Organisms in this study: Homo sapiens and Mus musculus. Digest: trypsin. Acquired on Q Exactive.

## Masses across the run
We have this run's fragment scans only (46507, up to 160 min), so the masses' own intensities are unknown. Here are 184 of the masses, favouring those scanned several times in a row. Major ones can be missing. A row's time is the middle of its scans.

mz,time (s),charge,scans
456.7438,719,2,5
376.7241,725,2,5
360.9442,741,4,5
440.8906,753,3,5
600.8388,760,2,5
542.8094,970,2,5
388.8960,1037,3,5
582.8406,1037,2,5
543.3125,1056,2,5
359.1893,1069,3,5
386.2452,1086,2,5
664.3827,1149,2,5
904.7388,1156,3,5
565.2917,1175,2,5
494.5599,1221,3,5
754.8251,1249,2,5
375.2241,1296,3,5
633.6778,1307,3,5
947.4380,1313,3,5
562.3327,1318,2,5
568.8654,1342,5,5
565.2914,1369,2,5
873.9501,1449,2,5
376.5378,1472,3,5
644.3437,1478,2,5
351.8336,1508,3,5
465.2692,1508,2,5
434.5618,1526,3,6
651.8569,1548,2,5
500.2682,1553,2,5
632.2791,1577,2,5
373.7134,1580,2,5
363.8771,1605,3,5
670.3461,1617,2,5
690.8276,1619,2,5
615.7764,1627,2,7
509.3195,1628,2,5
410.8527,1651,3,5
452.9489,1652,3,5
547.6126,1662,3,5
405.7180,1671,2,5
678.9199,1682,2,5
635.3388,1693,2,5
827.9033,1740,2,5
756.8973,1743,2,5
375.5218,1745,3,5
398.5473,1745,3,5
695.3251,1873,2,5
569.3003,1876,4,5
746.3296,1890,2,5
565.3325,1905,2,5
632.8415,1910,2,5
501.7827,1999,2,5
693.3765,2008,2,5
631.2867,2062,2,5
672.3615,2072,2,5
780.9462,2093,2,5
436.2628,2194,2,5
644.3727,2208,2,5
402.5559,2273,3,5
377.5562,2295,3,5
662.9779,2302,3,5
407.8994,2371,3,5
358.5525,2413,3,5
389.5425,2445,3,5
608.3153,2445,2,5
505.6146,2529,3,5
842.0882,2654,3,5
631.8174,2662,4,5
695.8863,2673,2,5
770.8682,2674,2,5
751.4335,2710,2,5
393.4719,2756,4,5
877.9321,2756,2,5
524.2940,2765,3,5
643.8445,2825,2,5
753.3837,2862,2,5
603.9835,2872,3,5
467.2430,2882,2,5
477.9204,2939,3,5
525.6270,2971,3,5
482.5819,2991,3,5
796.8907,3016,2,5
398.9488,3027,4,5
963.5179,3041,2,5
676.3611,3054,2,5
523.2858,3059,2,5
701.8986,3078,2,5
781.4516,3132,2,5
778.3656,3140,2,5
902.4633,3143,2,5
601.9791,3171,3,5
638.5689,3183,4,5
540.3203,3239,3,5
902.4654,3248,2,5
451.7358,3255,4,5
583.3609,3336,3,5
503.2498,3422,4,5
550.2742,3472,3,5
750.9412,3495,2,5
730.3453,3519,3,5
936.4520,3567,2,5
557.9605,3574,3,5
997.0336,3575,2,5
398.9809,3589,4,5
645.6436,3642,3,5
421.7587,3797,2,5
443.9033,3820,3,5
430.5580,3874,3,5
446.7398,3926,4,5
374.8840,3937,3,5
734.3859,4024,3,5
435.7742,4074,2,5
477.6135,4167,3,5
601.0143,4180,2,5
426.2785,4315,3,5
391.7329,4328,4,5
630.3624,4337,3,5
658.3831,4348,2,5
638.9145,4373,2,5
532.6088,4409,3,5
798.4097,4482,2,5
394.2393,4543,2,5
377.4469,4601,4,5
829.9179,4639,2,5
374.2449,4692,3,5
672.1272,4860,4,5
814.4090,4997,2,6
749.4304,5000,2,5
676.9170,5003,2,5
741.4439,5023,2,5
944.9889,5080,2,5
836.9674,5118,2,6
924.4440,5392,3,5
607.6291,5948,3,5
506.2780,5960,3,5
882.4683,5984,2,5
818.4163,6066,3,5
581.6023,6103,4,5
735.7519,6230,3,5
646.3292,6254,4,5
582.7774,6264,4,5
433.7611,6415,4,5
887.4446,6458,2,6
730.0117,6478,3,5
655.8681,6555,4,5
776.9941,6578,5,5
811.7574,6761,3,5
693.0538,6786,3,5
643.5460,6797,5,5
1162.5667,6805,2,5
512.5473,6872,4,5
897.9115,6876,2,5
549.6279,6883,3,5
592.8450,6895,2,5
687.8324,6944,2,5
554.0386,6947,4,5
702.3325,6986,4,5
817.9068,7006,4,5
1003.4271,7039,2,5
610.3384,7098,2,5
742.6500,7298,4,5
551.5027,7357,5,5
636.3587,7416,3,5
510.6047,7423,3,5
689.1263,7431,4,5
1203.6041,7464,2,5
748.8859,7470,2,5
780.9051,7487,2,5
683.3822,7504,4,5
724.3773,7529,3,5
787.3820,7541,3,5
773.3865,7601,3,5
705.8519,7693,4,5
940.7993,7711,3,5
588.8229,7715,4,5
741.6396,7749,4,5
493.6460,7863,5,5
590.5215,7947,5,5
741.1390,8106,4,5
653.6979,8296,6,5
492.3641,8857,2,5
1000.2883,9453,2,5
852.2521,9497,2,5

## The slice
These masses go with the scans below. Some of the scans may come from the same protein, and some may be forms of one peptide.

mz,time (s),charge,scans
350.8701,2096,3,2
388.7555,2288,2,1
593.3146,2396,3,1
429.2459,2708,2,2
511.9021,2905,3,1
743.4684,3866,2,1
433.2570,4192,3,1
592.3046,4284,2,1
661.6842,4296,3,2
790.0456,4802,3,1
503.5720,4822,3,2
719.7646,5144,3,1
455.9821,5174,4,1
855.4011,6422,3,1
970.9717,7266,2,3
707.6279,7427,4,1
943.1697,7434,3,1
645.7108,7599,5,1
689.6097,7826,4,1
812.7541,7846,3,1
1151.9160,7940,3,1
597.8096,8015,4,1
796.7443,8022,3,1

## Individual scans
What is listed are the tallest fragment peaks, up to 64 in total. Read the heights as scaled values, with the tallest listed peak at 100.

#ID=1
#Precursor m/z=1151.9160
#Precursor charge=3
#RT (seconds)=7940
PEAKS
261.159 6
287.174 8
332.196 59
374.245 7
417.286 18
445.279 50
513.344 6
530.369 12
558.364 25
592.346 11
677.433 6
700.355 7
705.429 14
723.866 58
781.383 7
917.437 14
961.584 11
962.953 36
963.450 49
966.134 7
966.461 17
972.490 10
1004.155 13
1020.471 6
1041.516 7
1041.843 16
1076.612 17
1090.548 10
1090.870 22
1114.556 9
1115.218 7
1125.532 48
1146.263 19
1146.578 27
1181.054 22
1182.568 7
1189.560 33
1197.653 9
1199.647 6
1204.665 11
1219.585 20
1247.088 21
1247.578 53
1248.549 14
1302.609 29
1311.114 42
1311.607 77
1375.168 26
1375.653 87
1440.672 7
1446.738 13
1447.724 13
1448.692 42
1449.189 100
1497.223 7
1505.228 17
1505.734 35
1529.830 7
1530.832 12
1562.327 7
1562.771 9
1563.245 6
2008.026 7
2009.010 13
Call: LAFLLFKQDQPIDFSEDARPSPC(cam)YQLAQR
Match confidence: 0.90
Source protein: Large ribosomal subunit protein mL38 (MRPL38, Q96DV4)
Matched peaks: 261.159 internal FL, 332.196 b3, 374.245 internal FLL, 417.286 a4, 445.279 b4, 530.369 a5, 558.364 b5, 677.433 a6, 705.429 b6, 723.866 y12 2+, 781.383 y13 2+, 961.584 b8, 962.953 y16 2+, 963.450 y16 2+ 13C, 1020.471 y17 2+, 1041.516 y26 3+, 1041.843 y26 3+ 13C, 1076.612 b9, 1125.532 y19 2+, 1181.054 y20-NH3 2+, 1189.560 y20 2+, 1204.665 b10, 1219.585 y10, 1247.088 y21 2+, 1302.609 y22-NH3 2+, 1311.114 y22 2+, 1311.607 y22 2+ 13C, 1375.168 y23 2+, 1446.738 y12, 1448.692 y24 2+, 1449.189 y24 2+ 13C, 1505.228 y25 2+, 1505.734 y25 2+ 13C, 1529.830 b13, 1530.832 b13 13C, 2008.026 b17

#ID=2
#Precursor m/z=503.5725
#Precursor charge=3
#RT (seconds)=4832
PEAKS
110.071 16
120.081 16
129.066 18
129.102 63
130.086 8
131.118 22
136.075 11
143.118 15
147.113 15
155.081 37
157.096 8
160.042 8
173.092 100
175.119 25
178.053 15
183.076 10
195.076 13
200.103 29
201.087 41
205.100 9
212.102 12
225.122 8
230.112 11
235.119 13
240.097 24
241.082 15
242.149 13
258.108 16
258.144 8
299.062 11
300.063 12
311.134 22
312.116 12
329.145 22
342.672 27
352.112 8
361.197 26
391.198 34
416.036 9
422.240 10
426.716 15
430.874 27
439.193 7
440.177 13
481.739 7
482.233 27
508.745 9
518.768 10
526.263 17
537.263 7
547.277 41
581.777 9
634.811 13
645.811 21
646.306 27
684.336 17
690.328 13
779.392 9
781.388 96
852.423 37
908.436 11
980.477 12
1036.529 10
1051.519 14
Call: AEQEAQAPHWWR
Match confidence: 0.98
Source protein: Large ribosomal subunit protein mL38 (MRPL38, Q96DV4)
Matched peaks: 110.071 imm H, 173.092 a2, 175.119 y1, 183.076 b2-H2O, 200.103 internal AQ, 201.087 b2, 230.112 internal EQ-CO, 235.119 internal PH, 240.097 internal EQ-H2O, 258.108 internal EQ, 311.134 b3-H2O, 312.116 b3-NH3, 329.145 b3, 342.672 y4 2+, 361.197 y2, 391.198 y5 2+, 426.716 y6 2+, 440.177 b4-H2O, 482.233 y7-NH3 2+, 526.263 y8 2+, 547.277 y3, 581.777 y9-H2O 2+, 645.811 y10-H2O 2+, 646.306 y10-NH3 2+, 684.336 y4, 781.388 y5, 852.423 y6, 980.477 y7, 1051.519 y8

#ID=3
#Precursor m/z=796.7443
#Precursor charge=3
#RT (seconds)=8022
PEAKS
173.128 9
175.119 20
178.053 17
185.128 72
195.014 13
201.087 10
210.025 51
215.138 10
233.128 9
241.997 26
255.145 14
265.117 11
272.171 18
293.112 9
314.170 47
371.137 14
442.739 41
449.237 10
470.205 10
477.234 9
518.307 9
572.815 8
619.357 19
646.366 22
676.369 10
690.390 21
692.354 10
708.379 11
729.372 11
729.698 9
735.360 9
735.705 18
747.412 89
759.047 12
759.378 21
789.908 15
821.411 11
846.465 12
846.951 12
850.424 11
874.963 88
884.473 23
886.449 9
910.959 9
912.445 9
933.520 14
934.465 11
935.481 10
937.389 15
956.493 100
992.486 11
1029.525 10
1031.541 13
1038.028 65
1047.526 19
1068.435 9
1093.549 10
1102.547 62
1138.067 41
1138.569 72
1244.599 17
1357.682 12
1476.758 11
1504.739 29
Call: LAEYYGLYRDLFHGATFVPR
Match confidence: 0.99
Source protein: Large ribosomal subunit protein mL38 (MRPL38, Q96DV4)
Matched peaks: 175.119 y1, 185.128 b2, 201.087 internal AE, 255.145 y2-NH3, 265.117 internal EY-CO, 272.171 y2, 293.112 internal EY, 314.170 b3, 442.739 y8 2+, 449.237 a4, 477.234 b4, 518.307 y4, 572.815 y10 2+, 619.357 y5, 690.390 y6, 692.354 y17 3+, 708.379 y12 2+, 747.412 y7, 759.047 y19 3+, 759.378 y19 3+ 13C, 789.908 y13 2+, 821.411 b13 2+, 874.963 y15 2+, 884.473 y8, 956.493 y16 2+, 1031.541 y9, 1038.028 y17 2+, 1093.549 y18-H2O 2+, 1102.547 y18 2+, 1138.067 y19 2+, 1138.569 y19 2+ 13C, 1244.599 b10, 1357.682 b11, 1476.758 a12, 1504.739 b12

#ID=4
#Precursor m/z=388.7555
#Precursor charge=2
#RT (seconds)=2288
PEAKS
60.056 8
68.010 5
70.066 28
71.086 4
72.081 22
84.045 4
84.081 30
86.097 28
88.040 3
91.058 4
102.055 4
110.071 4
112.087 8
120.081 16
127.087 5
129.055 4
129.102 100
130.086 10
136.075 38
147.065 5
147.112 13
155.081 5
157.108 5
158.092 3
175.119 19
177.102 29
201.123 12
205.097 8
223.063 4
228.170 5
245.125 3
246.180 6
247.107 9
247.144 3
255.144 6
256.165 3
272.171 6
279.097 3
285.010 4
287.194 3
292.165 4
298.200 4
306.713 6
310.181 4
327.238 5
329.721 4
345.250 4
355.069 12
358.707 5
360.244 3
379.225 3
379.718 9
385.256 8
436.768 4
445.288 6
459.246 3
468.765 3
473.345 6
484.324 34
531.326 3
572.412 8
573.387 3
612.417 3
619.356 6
Call: GFVKVVK
Match confidence: 0.99
Source protein: Large ribosomal subunit protein uL18 (RPL5, P46777)
Matched peaks: 72.081 imm V, 84.081 imm K-NH3, 120.081 imm F, 129.102 y1-H2O, 130.086 y1-NH3, 147.112 y1, 177.102 a2, 205.097 b2, 228.170 y2-H2O, 246.180 y2, 327.238 y3-H2O, 345.250 y3, 360.244 y6 2+, 473.345 y4, 531.326 b5, 572.412 y5

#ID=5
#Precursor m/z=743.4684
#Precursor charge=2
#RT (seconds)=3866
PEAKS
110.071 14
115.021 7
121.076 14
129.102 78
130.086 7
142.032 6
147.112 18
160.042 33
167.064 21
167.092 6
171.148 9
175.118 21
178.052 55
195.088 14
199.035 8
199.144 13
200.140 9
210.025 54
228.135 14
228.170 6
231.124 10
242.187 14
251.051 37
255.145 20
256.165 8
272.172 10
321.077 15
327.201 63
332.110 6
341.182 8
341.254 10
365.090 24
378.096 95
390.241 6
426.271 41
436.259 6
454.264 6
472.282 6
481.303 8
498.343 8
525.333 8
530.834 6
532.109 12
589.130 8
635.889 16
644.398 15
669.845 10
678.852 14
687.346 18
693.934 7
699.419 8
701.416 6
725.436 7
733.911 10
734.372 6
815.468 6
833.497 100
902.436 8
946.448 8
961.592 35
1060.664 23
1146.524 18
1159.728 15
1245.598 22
Call: VVQVVKPHTPLIR
Match confidence: 0.99
Source protein: Alpha-ketoglutarate dehydrogenase component 4 (KGD4, P82909)
Matched peaks: 110.071 imm H, 171.148 a2, 175.118 y1, 199.144 b2, 327.201 b3, 426.271 b4, 481.303 y8 2+, 498.343 y4, 525.333 b5, 530.834 y9 2+, 635.889 y11-NH3 2+, 644.398 y11 2+, 693.934 y12 2+, 833.497 y7, 961.592 y8, 1060.664 y9, 1159.728 y10
Looks chimeric with: IKVAEDEAEAAAAAK (2+), giving 147.112 y1, 242.187 b2, 341.254 b3, 946.448 y10, 1146.524 y12, 1245.598 y13

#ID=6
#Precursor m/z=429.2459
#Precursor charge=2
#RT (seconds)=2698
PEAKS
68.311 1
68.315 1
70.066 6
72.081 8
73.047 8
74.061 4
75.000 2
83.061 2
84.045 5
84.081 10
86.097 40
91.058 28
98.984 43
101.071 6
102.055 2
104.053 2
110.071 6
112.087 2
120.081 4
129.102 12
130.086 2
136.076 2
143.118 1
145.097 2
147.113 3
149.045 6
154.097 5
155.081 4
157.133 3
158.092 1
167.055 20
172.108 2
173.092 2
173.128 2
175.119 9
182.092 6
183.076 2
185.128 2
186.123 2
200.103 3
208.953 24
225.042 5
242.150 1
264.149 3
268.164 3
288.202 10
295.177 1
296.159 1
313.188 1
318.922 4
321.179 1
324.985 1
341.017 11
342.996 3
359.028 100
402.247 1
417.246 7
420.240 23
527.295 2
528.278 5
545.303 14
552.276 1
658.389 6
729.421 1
Call: QAIQELR
Match confidence: 0.99
Source protein: Large ribosomal subunit protein mL38 (MRPL38, Q96DV4) (or a close relative)
Matched peaks: 84.045 imm E-H2O, 86.097 imm L/I, 101.071 a1, 102.055 imm E, 112.087 imm R-NH3, 158.092 y1-NH3, 172.108 a2, 175.119 y1, 182.092 b2-H2O, 183.076 b2-NH3, 200.103 b2, 264.149 y4-H2O 2+, 288.202 y2, 295.177 b3-H2O, 296.159 b3-NH3, 313.188 b3, 417.246 y3, 420.240 precursor-H2O 2+, 527.295 y4-H2O, 528.278 y4-NH3, 545.303 y4, 552.276 b5-H2O, 658.389 y5, 729.421 y6

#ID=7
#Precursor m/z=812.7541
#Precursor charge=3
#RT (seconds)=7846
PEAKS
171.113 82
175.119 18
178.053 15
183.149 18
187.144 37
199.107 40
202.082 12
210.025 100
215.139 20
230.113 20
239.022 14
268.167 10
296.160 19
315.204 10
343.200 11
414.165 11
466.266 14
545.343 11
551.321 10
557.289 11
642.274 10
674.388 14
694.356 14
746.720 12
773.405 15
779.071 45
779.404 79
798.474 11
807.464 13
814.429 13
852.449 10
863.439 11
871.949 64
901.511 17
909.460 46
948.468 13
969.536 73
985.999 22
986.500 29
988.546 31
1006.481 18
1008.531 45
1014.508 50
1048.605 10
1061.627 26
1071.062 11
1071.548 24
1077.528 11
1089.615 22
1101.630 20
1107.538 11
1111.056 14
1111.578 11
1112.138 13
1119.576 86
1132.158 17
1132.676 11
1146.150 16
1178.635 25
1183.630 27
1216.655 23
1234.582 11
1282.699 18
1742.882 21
Call: TPPLGPMPNSDIDLSNLERLEK
Match confidence: 0.99
Source protein: Large ribosomal subunit protein mL38 (MRPL38, Q96DV4)
Matched peaks: 171.113 a2, 199.107 b2, 268.167 a3, 296.160 b3, 414.165 internal PNSD, 466.266 b5, 545.343 y4, 551.321 y9 2+, 642.274 internal PNSDID, 674.388 y5, 694.356 b7, 746.720 y20 3+, 773.405 b8-H2O, 779.071 y21 3+, 779.404 y21 3+ 13C, 814.429 y14-H2O 2+, 863.439 y15-NH3 2+, 871.949 y15 2+, 901.511 y7, 985.999 y17 2+, 986.500 y17 2+ 13C, 988.546 y8, 1014.508 y18 2+, 1071.062 y19 2+, 1101.630 y9, 1111.056 y20-NH3 2+, 1119.576 y20 2+, 1216.655 y10, 1742.882 y15

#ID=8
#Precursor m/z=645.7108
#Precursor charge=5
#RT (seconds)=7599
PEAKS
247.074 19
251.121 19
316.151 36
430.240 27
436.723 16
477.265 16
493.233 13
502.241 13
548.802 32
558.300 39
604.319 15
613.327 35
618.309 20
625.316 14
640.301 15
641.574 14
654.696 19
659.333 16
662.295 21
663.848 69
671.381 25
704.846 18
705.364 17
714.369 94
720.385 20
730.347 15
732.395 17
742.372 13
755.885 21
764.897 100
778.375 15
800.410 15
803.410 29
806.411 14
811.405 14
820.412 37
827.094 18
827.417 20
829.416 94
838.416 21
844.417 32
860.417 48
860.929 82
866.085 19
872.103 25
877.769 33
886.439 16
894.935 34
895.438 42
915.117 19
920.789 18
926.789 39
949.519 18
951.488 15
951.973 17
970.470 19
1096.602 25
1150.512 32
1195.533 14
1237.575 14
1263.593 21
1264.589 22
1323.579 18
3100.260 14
Call: VTDMFTDQEKQLMETTTEFTKKDTQTK
Match confidence: 0.99
Source protein: Coiled-coil domain-containing protein 90B, mitochondrial (CCDC90B, Q9GZT6)
Matched peaks: 247.074 internal DM, 316.151 b3, 477.265 y4, 548.802 y9 2+, 604.319 y10-H2O 2+, 613.327 y10 2+, 662.295 b11 2+, 663.848 y11 2+, 705.364 y12-H2O 2+, 714.369 y12 2+, 720.385 y6, 755.885 y13-H2O 2+, 764.897 y13 2+, 820.412 y14-H2O 2+, 829.416 y14 2+, 877.769 y22 3+, 886.439 y15-NH3 2+, 894.935 y15 2+, 895.438 y15 2+ 13C, 926.789 y23 3+, 949.519 y8, 951.488 y16 2+, 970.470 y24 3+, 1096.602 y9, 1195.533 b10, 1323.579 b11

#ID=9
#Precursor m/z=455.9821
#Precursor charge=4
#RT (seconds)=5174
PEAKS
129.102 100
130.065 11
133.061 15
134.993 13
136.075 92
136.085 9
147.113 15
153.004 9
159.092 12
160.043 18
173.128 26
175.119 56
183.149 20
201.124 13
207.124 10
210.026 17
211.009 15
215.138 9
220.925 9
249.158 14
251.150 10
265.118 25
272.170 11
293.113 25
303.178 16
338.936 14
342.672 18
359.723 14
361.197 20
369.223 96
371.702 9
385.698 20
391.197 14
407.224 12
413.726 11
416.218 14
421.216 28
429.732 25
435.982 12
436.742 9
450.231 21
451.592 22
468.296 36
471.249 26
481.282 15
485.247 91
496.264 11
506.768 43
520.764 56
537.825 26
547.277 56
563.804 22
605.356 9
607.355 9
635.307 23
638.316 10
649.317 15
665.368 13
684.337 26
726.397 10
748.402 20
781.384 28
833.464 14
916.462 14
Compared with scan 2, this peptide measures about 312.20 Da heavier. Shared peaks include that scan's y1, y2, y3, y4, y4 2+, y5 and y5 2+.
Call: RRAEQEAQAPHWWR
Match confidence: 0.99
Source protein: Large ribosomal subunit protein mL38 (MRPL38, Q96DV4)
Matched peaks: 159.092 imm W, 175.119 y1, 342.672 y4 2+, 361.197 y2, 385.698 b6 2+, 391.197 y5 2+, 421.216 b7 2+, 485.247 b8 2+, 496.264 b4-NH3, 520.764 b9 2+, 547.277 y3, 684.337 y4, 781.384 y5

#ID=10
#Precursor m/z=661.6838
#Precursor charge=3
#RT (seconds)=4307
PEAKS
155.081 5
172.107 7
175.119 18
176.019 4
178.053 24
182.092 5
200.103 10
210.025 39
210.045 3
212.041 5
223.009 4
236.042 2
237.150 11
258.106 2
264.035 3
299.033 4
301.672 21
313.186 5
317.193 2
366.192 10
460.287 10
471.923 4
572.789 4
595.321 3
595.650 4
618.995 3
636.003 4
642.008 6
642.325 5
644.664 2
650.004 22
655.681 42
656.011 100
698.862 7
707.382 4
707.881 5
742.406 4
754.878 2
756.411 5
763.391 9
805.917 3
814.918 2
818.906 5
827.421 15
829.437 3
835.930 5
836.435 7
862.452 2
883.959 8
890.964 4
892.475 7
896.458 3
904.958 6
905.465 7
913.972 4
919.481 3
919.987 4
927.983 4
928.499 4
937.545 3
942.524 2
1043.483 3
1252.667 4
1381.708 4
Against scan 6, this peptide measures about 1125.55 Da heavier. Shared peaks include scan 6's b2, b3 and y1.
Call: QAIQELRANVEEERAAR
Match confidence: 0.99
Source protein: Large ribosomal subunit protein mL38 (MRPL38, Q96DV4)
Matched peaks: 172.107 a2, 175.119 y1, 182.092 b2-H2O, 200.103 b2, 237.150 y4 2+, 258.106 internal QE, 301.672 y5 2+, 313.186 b3, 317.193 y3, 366.192 y6 2+, 572.789 y10 2+, 595.321 y15 3+, 595.650 y15 3+ 13C, 618.995 y16 3+, 642.325 y11-NH3 2+, 655.681 precursor-H2O 3+, 656.011 precursor-NH3 3+, 698.862 y12-NH3 2+, 707.382 y12 2+, 707.881 y12 2+ 13C, 763.391 y13-NH3 2+, 827.421 y14-NH3 2+, 835.930 y14 2+, 836.435 y14 2+ 13C, 883.959 y15-NH3 2+, 892.475 y15 2+, 896.458 b16-NH3 2+, 904.958 b16 2+, 905.465 b16 2+ 13C, 919.481 y16-NH3 2+, 919.987 y16-NH3 2+ 13C, 927.983 y16 2+, 1252.667 b11, 1381.708 b12

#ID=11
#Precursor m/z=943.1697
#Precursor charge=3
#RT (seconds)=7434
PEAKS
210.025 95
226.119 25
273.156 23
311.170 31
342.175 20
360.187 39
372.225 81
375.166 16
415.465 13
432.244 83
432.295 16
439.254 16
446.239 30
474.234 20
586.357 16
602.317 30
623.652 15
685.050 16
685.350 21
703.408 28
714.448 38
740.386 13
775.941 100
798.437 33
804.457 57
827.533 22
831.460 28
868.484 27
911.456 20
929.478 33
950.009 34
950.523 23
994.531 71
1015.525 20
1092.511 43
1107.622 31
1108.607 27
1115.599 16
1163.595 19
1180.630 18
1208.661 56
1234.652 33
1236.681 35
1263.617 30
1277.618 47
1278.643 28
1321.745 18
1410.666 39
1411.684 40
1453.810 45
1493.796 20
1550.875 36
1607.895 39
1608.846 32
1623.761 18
Call: GSKSPDLLMYQGPPDTAEIIKTLPQK
Match confidence: 0.99
Source protein: Alpha-ketoglutarate dehydrogenase component 4 (KGD4, P82909)
Matched peaks: 226.119 internal PQ, 273.156 b3, 342.175 b4-H2O, 360.187 b4, 372.225 y3, 439.254 internal PDLL, 586.357 y5, 685.350 b7, 714.448 y6, 775.941 y14 2+, 798.437 b8, 804.457 y15 2+, 827.533 y7, 868.484 y16 2+, 911.456 b9-H2O, 929.478 b9, 950.009 y17 2+, 1015.525 y18 2+, 1163.595 b22-NH3 2+, 1234.652 y22 2+, 1277.618 b12, 1453.810 y13, 1550.875 y14, 1607.895 y15

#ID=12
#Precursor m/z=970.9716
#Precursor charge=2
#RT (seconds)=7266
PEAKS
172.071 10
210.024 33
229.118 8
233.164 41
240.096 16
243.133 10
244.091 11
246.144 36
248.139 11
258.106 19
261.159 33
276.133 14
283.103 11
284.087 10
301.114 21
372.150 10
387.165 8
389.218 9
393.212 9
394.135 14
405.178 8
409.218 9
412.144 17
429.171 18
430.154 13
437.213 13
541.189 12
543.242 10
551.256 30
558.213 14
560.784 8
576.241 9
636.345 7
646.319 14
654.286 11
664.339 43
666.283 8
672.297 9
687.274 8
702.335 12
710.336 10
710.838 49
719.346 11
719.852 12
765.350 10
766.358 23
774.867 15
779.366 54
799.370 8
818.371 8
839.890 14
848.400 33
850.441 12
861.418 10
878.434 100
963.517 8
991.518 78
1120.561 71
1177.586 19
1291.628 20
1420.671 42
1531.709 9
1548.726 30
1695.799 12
Call: no peptide assigned

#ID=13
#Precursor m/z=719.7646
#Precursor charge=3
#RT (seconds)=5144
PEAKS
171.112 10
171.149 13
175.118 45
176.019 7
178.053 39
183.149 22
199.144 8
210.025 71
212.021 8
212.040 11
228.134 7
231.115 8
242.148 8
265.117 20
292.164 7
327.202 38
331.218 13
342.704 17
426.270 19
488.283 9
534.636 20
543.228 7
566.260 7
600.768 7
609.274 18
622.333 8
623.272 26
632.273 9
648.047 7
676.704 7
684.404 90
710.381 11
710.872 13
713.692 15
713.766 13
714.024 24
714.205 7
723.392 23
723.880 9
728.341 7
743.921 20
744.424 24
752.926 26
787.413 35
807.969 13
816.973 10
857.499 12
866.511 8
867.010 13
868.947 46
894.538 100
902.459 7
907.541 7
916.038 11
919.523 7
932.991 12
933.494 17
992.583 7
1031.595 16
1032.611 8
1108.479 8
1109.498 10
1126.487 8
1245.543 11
Compared with scan 5, the neutral mass is about 671.35 Da heavier. Shared peaks include scan 5's b2, b3, b4 and y1. Shifted by that mass, divided by the ion's charge: scan 5's y8 2+ to 816.973 (y13 2+ here), y9 2+ to 866.511 (y14 2+ here).
Call: VVQVVKPHTPLIRFPDRR
Match confidence: 0.90
Source protein: Alpha-ketoglutarate dehydrogenase component 4 (KGD4, P82909)
Matched peaks: 171.149 a2, 175.118 y1, 199.144 b2, 327.202 b3, 331.218 y2, 426.270 b4, 713.766 precursor-H2O 3+, 743.921 y12-H2O 2+, 744.424 y12-H2O 2+ 13C, 752.926 y12 2+, 807.969 y13-H2O 2+, 816.973 y13 2+, 857.499 y14-H2O 2+, 866.511 y14 2+, 867.010 y14 2+ 13C, 916.038 y15 2+
Looks chimeric with: EYKYGAHNYHPLPVALER (3+), giving 488.283 y4, 684.404 y6, 894.538 y8, 1031.595 y9, 1126.487 b9

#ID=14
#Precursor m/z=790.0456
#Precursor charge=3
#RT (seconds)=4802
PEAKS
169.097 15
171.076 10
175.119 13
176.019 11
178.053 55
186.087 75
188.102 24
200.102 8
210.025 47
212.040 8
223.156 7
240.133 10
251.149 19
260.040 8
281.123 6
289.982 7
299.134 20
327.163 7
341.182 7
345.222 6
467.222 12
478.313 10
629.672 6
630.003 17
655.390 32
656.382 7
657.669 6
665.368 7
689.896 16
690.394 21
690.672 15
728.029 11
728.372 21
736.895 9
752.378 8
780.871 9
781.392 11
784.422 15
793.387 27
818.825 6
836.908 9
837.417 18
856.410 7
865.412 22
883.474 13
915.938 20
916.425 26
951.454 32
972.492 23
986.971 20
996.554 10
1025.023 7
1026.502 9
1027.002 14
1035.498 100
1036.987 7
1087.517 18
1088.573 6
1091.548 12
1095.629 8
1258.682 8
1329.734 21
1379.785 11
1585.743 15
Call: (ac)-AGQPAATGSPSADKDGMEPNVVAR
Match confidence: 0.99
Source protein: Protein C3orf33 (C3orf33, Q6P1S2)
Matched peaks: 169.097 internal PA, 171.076 b2, 175.119 y1, 186.087 internal GQ, 240.133 internal PAA, 281.123 b3-H2O, 299.134 b3, 341.182 internal PAAT, 345.222 y3, 467.222 b5, 655.390 y6, 690.672 y21 3+, 784.422 y7, 793.387 y15 2+, 836.908 y16 2+, 856.410 y17-H2O 2+, 865.412 y17 2+, 915.938 y18 2+, 951.454 y19 2+, 972.492 y9, 986.971 y20 2+, 1026.502 y21-H2O 2+, 1027.002 y21-H2O 2+ 13C, 1035.498 y21 2+, 1087.517 y10, 1585.743 y15

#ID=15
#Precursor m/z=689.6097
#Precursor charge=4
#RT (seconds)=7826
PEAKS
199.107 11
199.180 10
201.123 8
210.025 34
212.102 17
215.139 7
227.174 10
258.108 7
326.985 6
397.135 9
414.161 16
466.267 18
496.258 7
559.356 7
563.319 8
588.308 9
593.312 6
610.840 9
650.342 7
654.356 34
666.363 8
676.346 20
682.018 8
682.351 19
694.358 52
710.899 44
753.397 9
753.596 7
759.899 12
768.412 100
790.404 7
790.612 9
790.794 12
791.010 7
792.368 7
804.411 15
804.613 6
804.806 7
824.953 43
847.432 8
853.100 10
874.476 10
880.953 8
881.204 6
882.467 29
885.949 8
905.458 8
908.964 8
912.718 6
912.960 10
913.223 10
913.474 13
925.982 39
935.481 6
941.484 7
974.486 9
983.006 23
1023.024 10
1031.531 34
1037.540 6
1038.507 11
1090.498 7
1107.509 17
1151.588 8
Compared with scan 7, the neutral mass is about 319.17 Da heavier. Shared peaks include scan 7's b2, b5 and b7. Moved by the same mass, divided by the ion's charge: scan 7's y9 2+ to 710.899 (y11 2+ here), y15 2+ to 1031.531 (y17 2+ here), y20 3+ to 853.100 (y22 3+ here).
Call: TPPLGPMPNSDIDLSNLERLEKYR
Match confidence: 0.98
Source protein: Large ribosomal subunit protein mL38 (MRPL38, Q96DV4)
Matched peaks: 199.107 b2, 201.123 internal LS, 212.102 internal PN, 414.161 internal PNSD, 466.267 b5, 496.258 internal PLGPM, 563.319 b6, 593.312 internal PPLGPM, 610.840 y9 2+, 654.356 y10 2+, 666.363 a7, 676.346 b7-H2O, 694.358 b7, 710.899 y11 2+, 759.899 y12-NH3 2+, 768.412 y12 2+, 824.953 y13 2+, 853.100 y22 3+, 882.467 y14 2+, 905.458 b9, 925.982 y15 2+, 983.006 y16 2+, 1023.024 y17-NH3 2+, 1031.531 y17 2+, 1107.509 b11

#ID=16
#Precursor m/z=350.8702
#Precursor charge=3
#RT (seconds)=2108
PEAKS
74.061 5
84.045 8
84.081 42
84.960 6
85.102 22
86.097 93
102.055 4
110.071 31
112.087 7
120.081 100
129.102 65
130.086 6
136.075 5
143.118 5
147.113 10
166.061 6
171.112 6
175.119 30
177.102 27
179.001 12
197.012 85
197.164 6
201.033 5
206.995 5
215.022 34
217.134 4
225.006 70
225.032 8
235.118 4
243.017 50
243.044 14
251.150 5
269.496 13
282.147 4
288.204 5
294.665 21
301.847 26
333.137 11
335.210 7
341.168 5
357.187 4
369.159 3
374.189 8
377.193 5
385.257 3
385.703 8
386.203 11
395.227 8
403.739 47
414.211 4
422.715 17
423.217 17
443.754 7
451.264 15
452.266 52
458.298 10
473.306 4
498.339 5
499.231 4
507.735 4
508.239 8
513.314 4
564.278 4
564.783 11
Call: FPHRQPLR
Match confidence: 0.99
Source protein: Large ribosomal subunit protein mL38 (MRPL38, Q96DV4)
Matched peaks: 84.045 imm Q-NH3, 86.097 imm L/I, 110.071 imm H, 112.087 imm R-NH3, 120.081 imm F, 175.119 y1, 217.134 a2, 269.496 y6 3+, 288.204 y2, 301.847 y7 3+, 335.210 y5 2+, 385.257 y3, 395.227 y6-NH3 2+, 403.739 y6 2+, 443.754 y7-NH3 2+, 452.266 y7 2+, 513.314 y4

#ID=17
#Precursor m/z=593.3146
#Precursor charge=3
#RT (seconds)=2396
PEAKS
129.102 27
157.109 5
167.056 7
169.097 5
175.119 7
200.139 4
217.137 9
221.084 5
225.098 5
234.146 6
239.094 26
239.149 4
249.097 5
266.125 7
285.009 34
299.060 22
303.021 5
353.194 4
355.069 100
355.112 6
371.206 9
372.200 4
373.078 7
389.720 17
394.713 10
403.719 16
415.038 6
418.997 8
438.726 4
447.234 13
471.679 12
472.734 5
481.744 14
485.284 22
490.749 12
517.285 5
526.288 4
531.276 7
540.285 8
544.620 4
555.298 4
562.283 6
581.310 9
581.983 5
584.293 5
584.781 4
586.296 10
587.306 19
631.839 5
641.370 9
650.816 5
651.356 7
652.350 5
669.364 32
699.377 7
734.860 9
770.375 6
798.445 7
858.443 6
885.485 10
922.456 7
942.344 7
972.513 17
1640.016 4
Call: RSAGLPSHSSVISQHSK
Match confidence: 0.99
Source protein: Alpha-ketoglutarate dehydrogenase component 4 (KGD4, P82909)
Matched peaks: 129.102 y1-H2O, 234.146 y2, 353.194 y3-H2O, 371.206 y3, 372.200 b4, 394.713 b8-H2O 2+, 403.719 b8 2+, 438.726 b9-NH3 2+, 447.234 b9 2+, 481.744 b10-H2O 2+, 485.284 b5, 490.749 b10 2+, 531.276 b11-H2O 2+, 540.285 b11 2+, 555.298 y10 2+, 586.296 y5, 587.306 precursor-H2O 3+, 631.839 b13-NH3 2+, 641.370 a7, 651.356 b7-H2O, 652.350 b7-NH3, 669.364 b7, 699.377 y6, 798.445 y7, 885.485 y8, 972.513 y9

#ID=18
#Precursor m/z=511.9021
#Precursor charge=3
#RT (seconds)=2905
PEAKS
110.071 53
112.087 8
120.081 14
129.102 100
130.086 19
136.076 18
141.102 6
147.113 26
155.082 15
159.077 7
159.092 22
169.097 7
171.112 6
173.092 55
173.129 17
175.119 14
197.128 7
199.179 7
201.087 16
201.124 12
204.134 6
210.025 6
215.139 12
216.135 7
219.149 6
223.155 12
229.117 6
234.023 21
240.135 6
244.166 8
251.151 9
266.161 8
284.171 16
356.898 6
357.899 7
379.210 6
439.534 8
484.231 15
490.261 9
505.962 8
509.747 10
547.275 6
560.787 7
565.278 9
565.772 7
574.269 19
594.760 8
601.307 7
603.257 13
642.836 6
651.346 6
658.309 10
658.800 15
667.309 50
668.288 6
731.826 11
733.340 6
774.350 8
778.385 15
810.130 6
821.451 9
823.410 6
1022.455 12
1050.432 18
Call: AEWERTC(cam)GPYHK
Match confidence: 0.99
Source protein: Large ribosomal subunit protein mL38 (MRPL38, Q96DV4)
Matched peaks: 110.071 imm H, 112.087 imm R-NH3, 129.102 y1-H2O, 130.086 y1-NH3, 136.076 imm Y, 147.113 y1, 159.092 imm W, 173.092 a2, 201.087 b2, 266.161 y2-H2O, 284.171 y2, 509.747 y8 2+, 574.269 y9 2+, 601.307 y5, 658.309 y10-H2O 2+, 658.800 y10-NH3 2+, 667.309 y10 2+, 731.826 y11 2+

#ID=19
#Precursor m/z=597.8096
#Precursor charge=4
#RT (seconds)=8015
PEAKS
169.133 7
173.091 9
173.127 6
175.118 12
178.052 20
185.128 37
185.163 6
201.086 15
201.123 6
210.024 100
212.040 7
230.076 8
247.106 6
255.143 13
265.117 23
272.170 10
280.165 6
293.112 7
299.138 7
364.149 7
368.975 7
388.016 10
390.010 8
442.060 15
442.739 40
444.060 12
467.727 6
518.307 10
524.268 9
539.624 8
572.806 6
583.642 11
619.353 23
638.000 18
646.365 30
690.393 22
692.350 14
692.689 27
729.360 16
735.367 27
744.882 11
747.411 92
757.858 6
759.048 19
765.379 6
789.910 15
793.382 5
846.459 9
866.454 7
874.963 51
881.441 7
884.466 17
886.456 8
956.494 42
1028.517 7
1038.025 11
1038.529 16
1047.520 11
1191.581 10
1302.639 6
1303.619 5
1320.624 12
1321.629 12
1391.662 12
The same neutral mass as scan 3, at another charge and at about the same time. Shared peaks include that scan's y8, y8 2+, y13 2+, y15 2+, y16 2+, y17 2+, y17 3+ and y19 3+.
Call: LAEYYGLYRDLFHGATFVPR
Match confidence: 0.99
Source protein: Large ribosomal subunit protein mL38 (MRPL38, Q96DV4)
Matched peaks: 173.091 internal AT, 175.118 y1, 185.128 b2, 201.086 internal AE, 255.143 y2-NH3, 265.117 internal EY-CO, 272.170 y2, 293.112 internal EY, 364.149 internal AEY, 442.739 y8 2+, 518.307 y4, 583.642 y15 3+, 619.353 y5, 638.000 y16 3+, 690.393 y6, 692.350 y17 3+, 692.689 y17 3+ 13C, 735.367 y18 3+, 747.411 y7, 759.048 y19 3+, 789.910 y13 2+, 846.459 y14 2+, 866.454 y8-H2O, 874.963 y15 2+, 884.466 y8, 956.494 y16 2+, 1038.025 y17 2+, 1038.529 y17 2+ 13C

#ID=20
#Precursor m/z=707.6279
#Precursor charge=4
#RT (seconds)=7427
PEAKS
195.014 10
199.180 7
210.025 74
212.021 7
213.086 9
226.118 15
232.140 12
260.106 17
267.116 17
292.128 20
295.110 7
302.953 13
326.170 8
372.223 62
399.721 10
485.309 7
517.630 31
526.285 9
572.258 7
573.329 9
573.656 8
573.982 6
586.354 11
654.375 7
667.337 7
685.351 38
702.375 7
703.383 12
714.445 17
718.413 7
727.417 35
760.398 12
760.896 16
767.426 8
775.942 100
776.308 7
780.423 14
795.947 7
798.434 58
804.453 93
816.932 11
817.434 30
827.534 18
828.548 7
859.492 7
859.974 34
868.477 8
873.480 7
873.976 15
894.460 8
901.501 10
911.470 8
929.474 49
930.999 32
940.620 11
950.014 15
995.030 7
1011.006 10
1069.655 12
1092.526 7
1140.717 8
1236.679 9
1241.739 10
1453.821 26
Same neutral mass as scan 11, at another charge and at about the same time. The peaks in common include scan 11's y5, y6, y7, y13, y14 2+, y15 2+, y16 2+ and y17 2+.
Call: GSKSPDLLMYQGPPDTAEIIKTLPQK
Match confidence: 0.99
Source protein: Alpha-ketoglutarate dehydrogenase component 4 (KGD4, P82909)
Matched peaks: 213.086 internal PD, 226.118 internal PQ, 267.116 internal MY-CO, 292.128 internal YQ, 295.110 internal MY, 326.170 internal PDL, 372.223 y3, 399.721 b8 2+, 485.309 y4, 517.630 y14 3+, 586.354 y5, 667.337 b7-H2O, 685.351 b7, 714.445 y6, 718.413 y13-H2O 2+, 727.417 y13 2+, 767.426 y14-NH3 2+, 775.942 y14 2+, 780.423 b8-H2O, 795.947 y15-NH3 2+, 798.434 b8, 804.453 y15 2+, 827.534 y7, 859.974 y16-NH3 2+, 868.477 y16 2+, 894.460 b25 3+, 911.470 b9-H2O, 929.474 b9, 940.620 y8, 950.014 y17 2+, 1069.655 y9, 1241.739 y11, 1453.821 y13

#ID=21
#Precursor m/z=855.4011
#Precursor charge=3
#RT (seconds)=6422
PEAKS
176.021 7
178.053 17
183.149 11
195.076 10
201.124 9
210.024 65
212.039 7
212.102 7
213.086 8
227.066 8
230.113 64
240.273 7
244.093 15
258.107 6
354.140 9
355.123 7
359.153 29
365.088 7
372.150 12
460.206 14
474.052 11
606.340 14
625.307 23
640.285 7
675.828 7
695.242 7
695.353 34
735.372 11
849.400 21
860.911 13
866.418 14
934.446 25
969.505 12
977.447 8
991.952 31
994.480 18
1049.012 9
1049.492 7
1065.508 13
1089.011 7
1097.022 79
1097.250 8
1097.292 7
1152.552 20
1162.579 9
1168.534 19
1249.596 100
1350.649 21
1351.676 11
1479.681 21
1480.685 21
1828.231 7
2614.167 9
Call: QDQPIDFSEDARPSPCYQLAQR
Match confidence: 0.90
Source protein: Large ribosomal subunit protein mL38 (MRPL38, Q96DV4)
Matched peaks: 227.066 b2-NH3, 244.093 b2, 354.140 b3-H2O, 355.123 b3-NH3, 372.150 b3, 695.353 y12 2+, 849.400 precursor-H2O 3+, 860.911 y15 2+, 934.446 y16 2+, 991.952 y17 2+, 1065.508 y9, 1097.022 y19 2+, 1152.552 y20-NH3 2+, 1162.579 y10

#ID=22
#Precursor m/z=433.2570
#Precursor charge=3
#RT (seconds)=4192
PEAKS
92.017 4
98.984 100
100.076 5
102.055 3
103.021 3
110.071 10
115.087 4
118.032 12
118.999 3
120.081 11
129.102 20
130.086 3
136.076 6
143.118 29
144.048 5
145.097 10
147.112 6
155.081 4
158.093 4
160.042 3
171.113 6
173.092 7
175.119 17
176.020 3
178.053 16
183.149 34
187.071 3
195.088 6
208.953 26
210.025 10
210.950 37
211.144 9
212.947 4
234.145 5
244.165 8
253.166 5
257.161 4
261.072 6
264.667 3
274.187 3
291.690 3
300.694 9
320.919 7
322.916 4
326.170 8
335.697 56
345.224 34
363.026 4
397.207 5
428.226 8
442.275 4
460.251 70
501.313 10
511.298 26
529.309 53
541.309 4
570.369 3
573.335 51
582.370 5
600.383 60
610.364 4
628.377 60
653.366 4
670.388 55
Call: LRTASVPLDAVR
Match confidence: 0.99
Source protein: Large ribosomal subunit protein mL38 (MRPL38, Q96DV4)
Matched peaks: 143.118 internal AV-CO, 145.097 internal TA-CO, 155.081 internal TA-H2O, 158.093 y1-NH3, 171.113 internal AV, 173.092 internal TA, 175.119 y1, 183.149 internal PL-CO, 187.071 internal DA, 211.144 internal PL, 253.166 b2-NH3, 257.161 y2-NH3, 274.187 y2, 326.170 internal PLD, 335.697 y6 2+, 345.224 y3, 397.207 internal PLDA, 442.275 b4, 460.251 y4, 501.313 a5, 511.298 b5-H2O, 529.309 b5, 573.335 y5, 600.383 a6, 610.364 b6-H2O, 628.377 b6, 653.366 y6-NH3, 670.388 y6

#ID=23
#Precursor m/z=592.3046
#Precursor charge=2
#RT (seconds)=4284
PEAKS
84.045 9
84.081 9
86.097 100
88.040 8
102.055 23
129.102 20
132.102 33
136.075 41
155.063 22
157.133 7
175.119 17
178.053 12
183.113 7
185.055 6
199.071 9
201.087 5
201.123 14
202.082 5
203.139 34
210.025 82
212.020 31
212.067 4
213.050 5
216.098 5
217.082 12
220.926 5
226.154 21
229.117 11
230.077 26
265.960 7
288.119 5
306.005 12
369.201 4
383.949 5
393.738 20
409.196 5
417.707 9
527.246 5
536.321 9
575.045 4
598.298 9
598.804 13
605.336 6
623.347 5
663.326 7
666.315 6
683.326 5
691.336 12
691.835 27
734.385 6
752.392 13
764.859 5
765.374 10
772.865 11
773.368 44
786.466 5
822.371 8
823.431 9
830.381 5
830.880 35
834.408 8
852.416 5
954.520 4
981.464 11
Call: DNPKPNVSEAL
Match confidence: 0.90
Source protein: Alpha-ketoglutarate dehydrogenase component 4 (KGD4, P82909)
Matched peaks: 84.045 imm E-H2O, 84.081 imm K-NH3, 86.097 imm L/I, 88.040 a1, 102.055 imm E, 132.102 y1, 202.082 a2, 203.139 y2, 212.067 b2-H2O, 213.050 b2-NH3, 230.077 b2, 288.119 internal SEA, 417.707 b8-H2O 2+, 527.246 internal PNVSE, 536.321 internal PKPNV, 623.347 internal PKPNVS, 666.315 b6, 765.374 b7, 834.408 b8-H2O, 852.416 b8, 954.520 y9, 981.464 b9

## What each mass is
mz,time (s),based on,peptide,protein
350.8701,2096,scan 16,FPHRQPLR,MRPL38
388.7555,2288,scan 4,GFVKVVK,RPL5
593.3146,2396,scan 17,RSAGLPSHSSVISQHSK,KGD4
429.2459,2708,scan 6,QAIQELR,MRPL38 (or a close relative)
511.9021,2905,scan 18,AEWERTC(cam)GPYHK,MRPL38
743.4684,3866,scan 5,VVQVVKPHTPLIR,KGD4
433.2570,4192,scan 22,LRTASVPLDAVR,MRPL38
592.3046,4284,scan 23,DNPKPNVSEAL,KGD4
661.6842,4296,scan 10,QAIQELRANVEEERAAR,MRPL38
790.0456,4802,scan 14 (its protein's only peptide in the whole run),(ac)-AGQPAATGSPSADKDGMEPNVVAR,C3orf33 (rests on one peptide)
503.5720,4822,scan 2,AEQEAQAPHWWR,MRPL38
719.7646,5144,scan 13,VVQVVKPHTPLIRFPDRR,KGD4
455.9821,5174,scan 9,RRAEQEAQAPHWWR,MRPL38
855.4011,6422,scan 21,QDQPIDFSEDARPSPCYQLAQR,MRPL38
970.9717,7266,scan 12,unlabelled,-
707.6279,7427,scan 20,GSKSPDLLMYQGPPDTAEIIKTLPQK,KGD4
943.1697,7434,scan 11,GSKSPDLLMYQGPPDTAEIIKTLPQK,KGD4
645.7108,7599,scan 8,VTDMFTDQEKQLMETTTEFTKKDTQTK,CCDC90B
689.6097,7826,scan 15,TPPLGPMPNSDIDLSNLERLEKYR,MRPL38
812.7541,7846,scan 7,TPPLGPMPNSDIDLSNLERLEK,MRPL38
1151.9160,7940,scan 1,LAFLLFKQDQPIDFSEDARPSPC(cam)YQLAQR,MRPL38
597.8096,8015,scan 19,LAEYYGLYRDLFHGATFVPR,MRPL38
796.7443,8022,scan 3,LAEYYGLYRDLFHGATFVPR,MRPL38

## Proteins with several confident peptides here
- Scans 1, 2, 3, 6, 7, 9, 10, 15, 16, 18, 19, 21 and 22: 12 peptides of Large ribosomal subunit protein mL38 (MRPL38, Q96DV4). These scans cover residues 29-52, 59-72, 108-148, 151-170, 268-296 and 357-364 of its 380 residues. 1 of the peptides could also come from a close relative.
- Scans 5, 11, 13, 17, 20 and 23: 5 peptides of Alpha-ketoglutarate dehydrogenase component 4 (KGD4, P82909). These scans cover residues 12-83 of its 103 residues.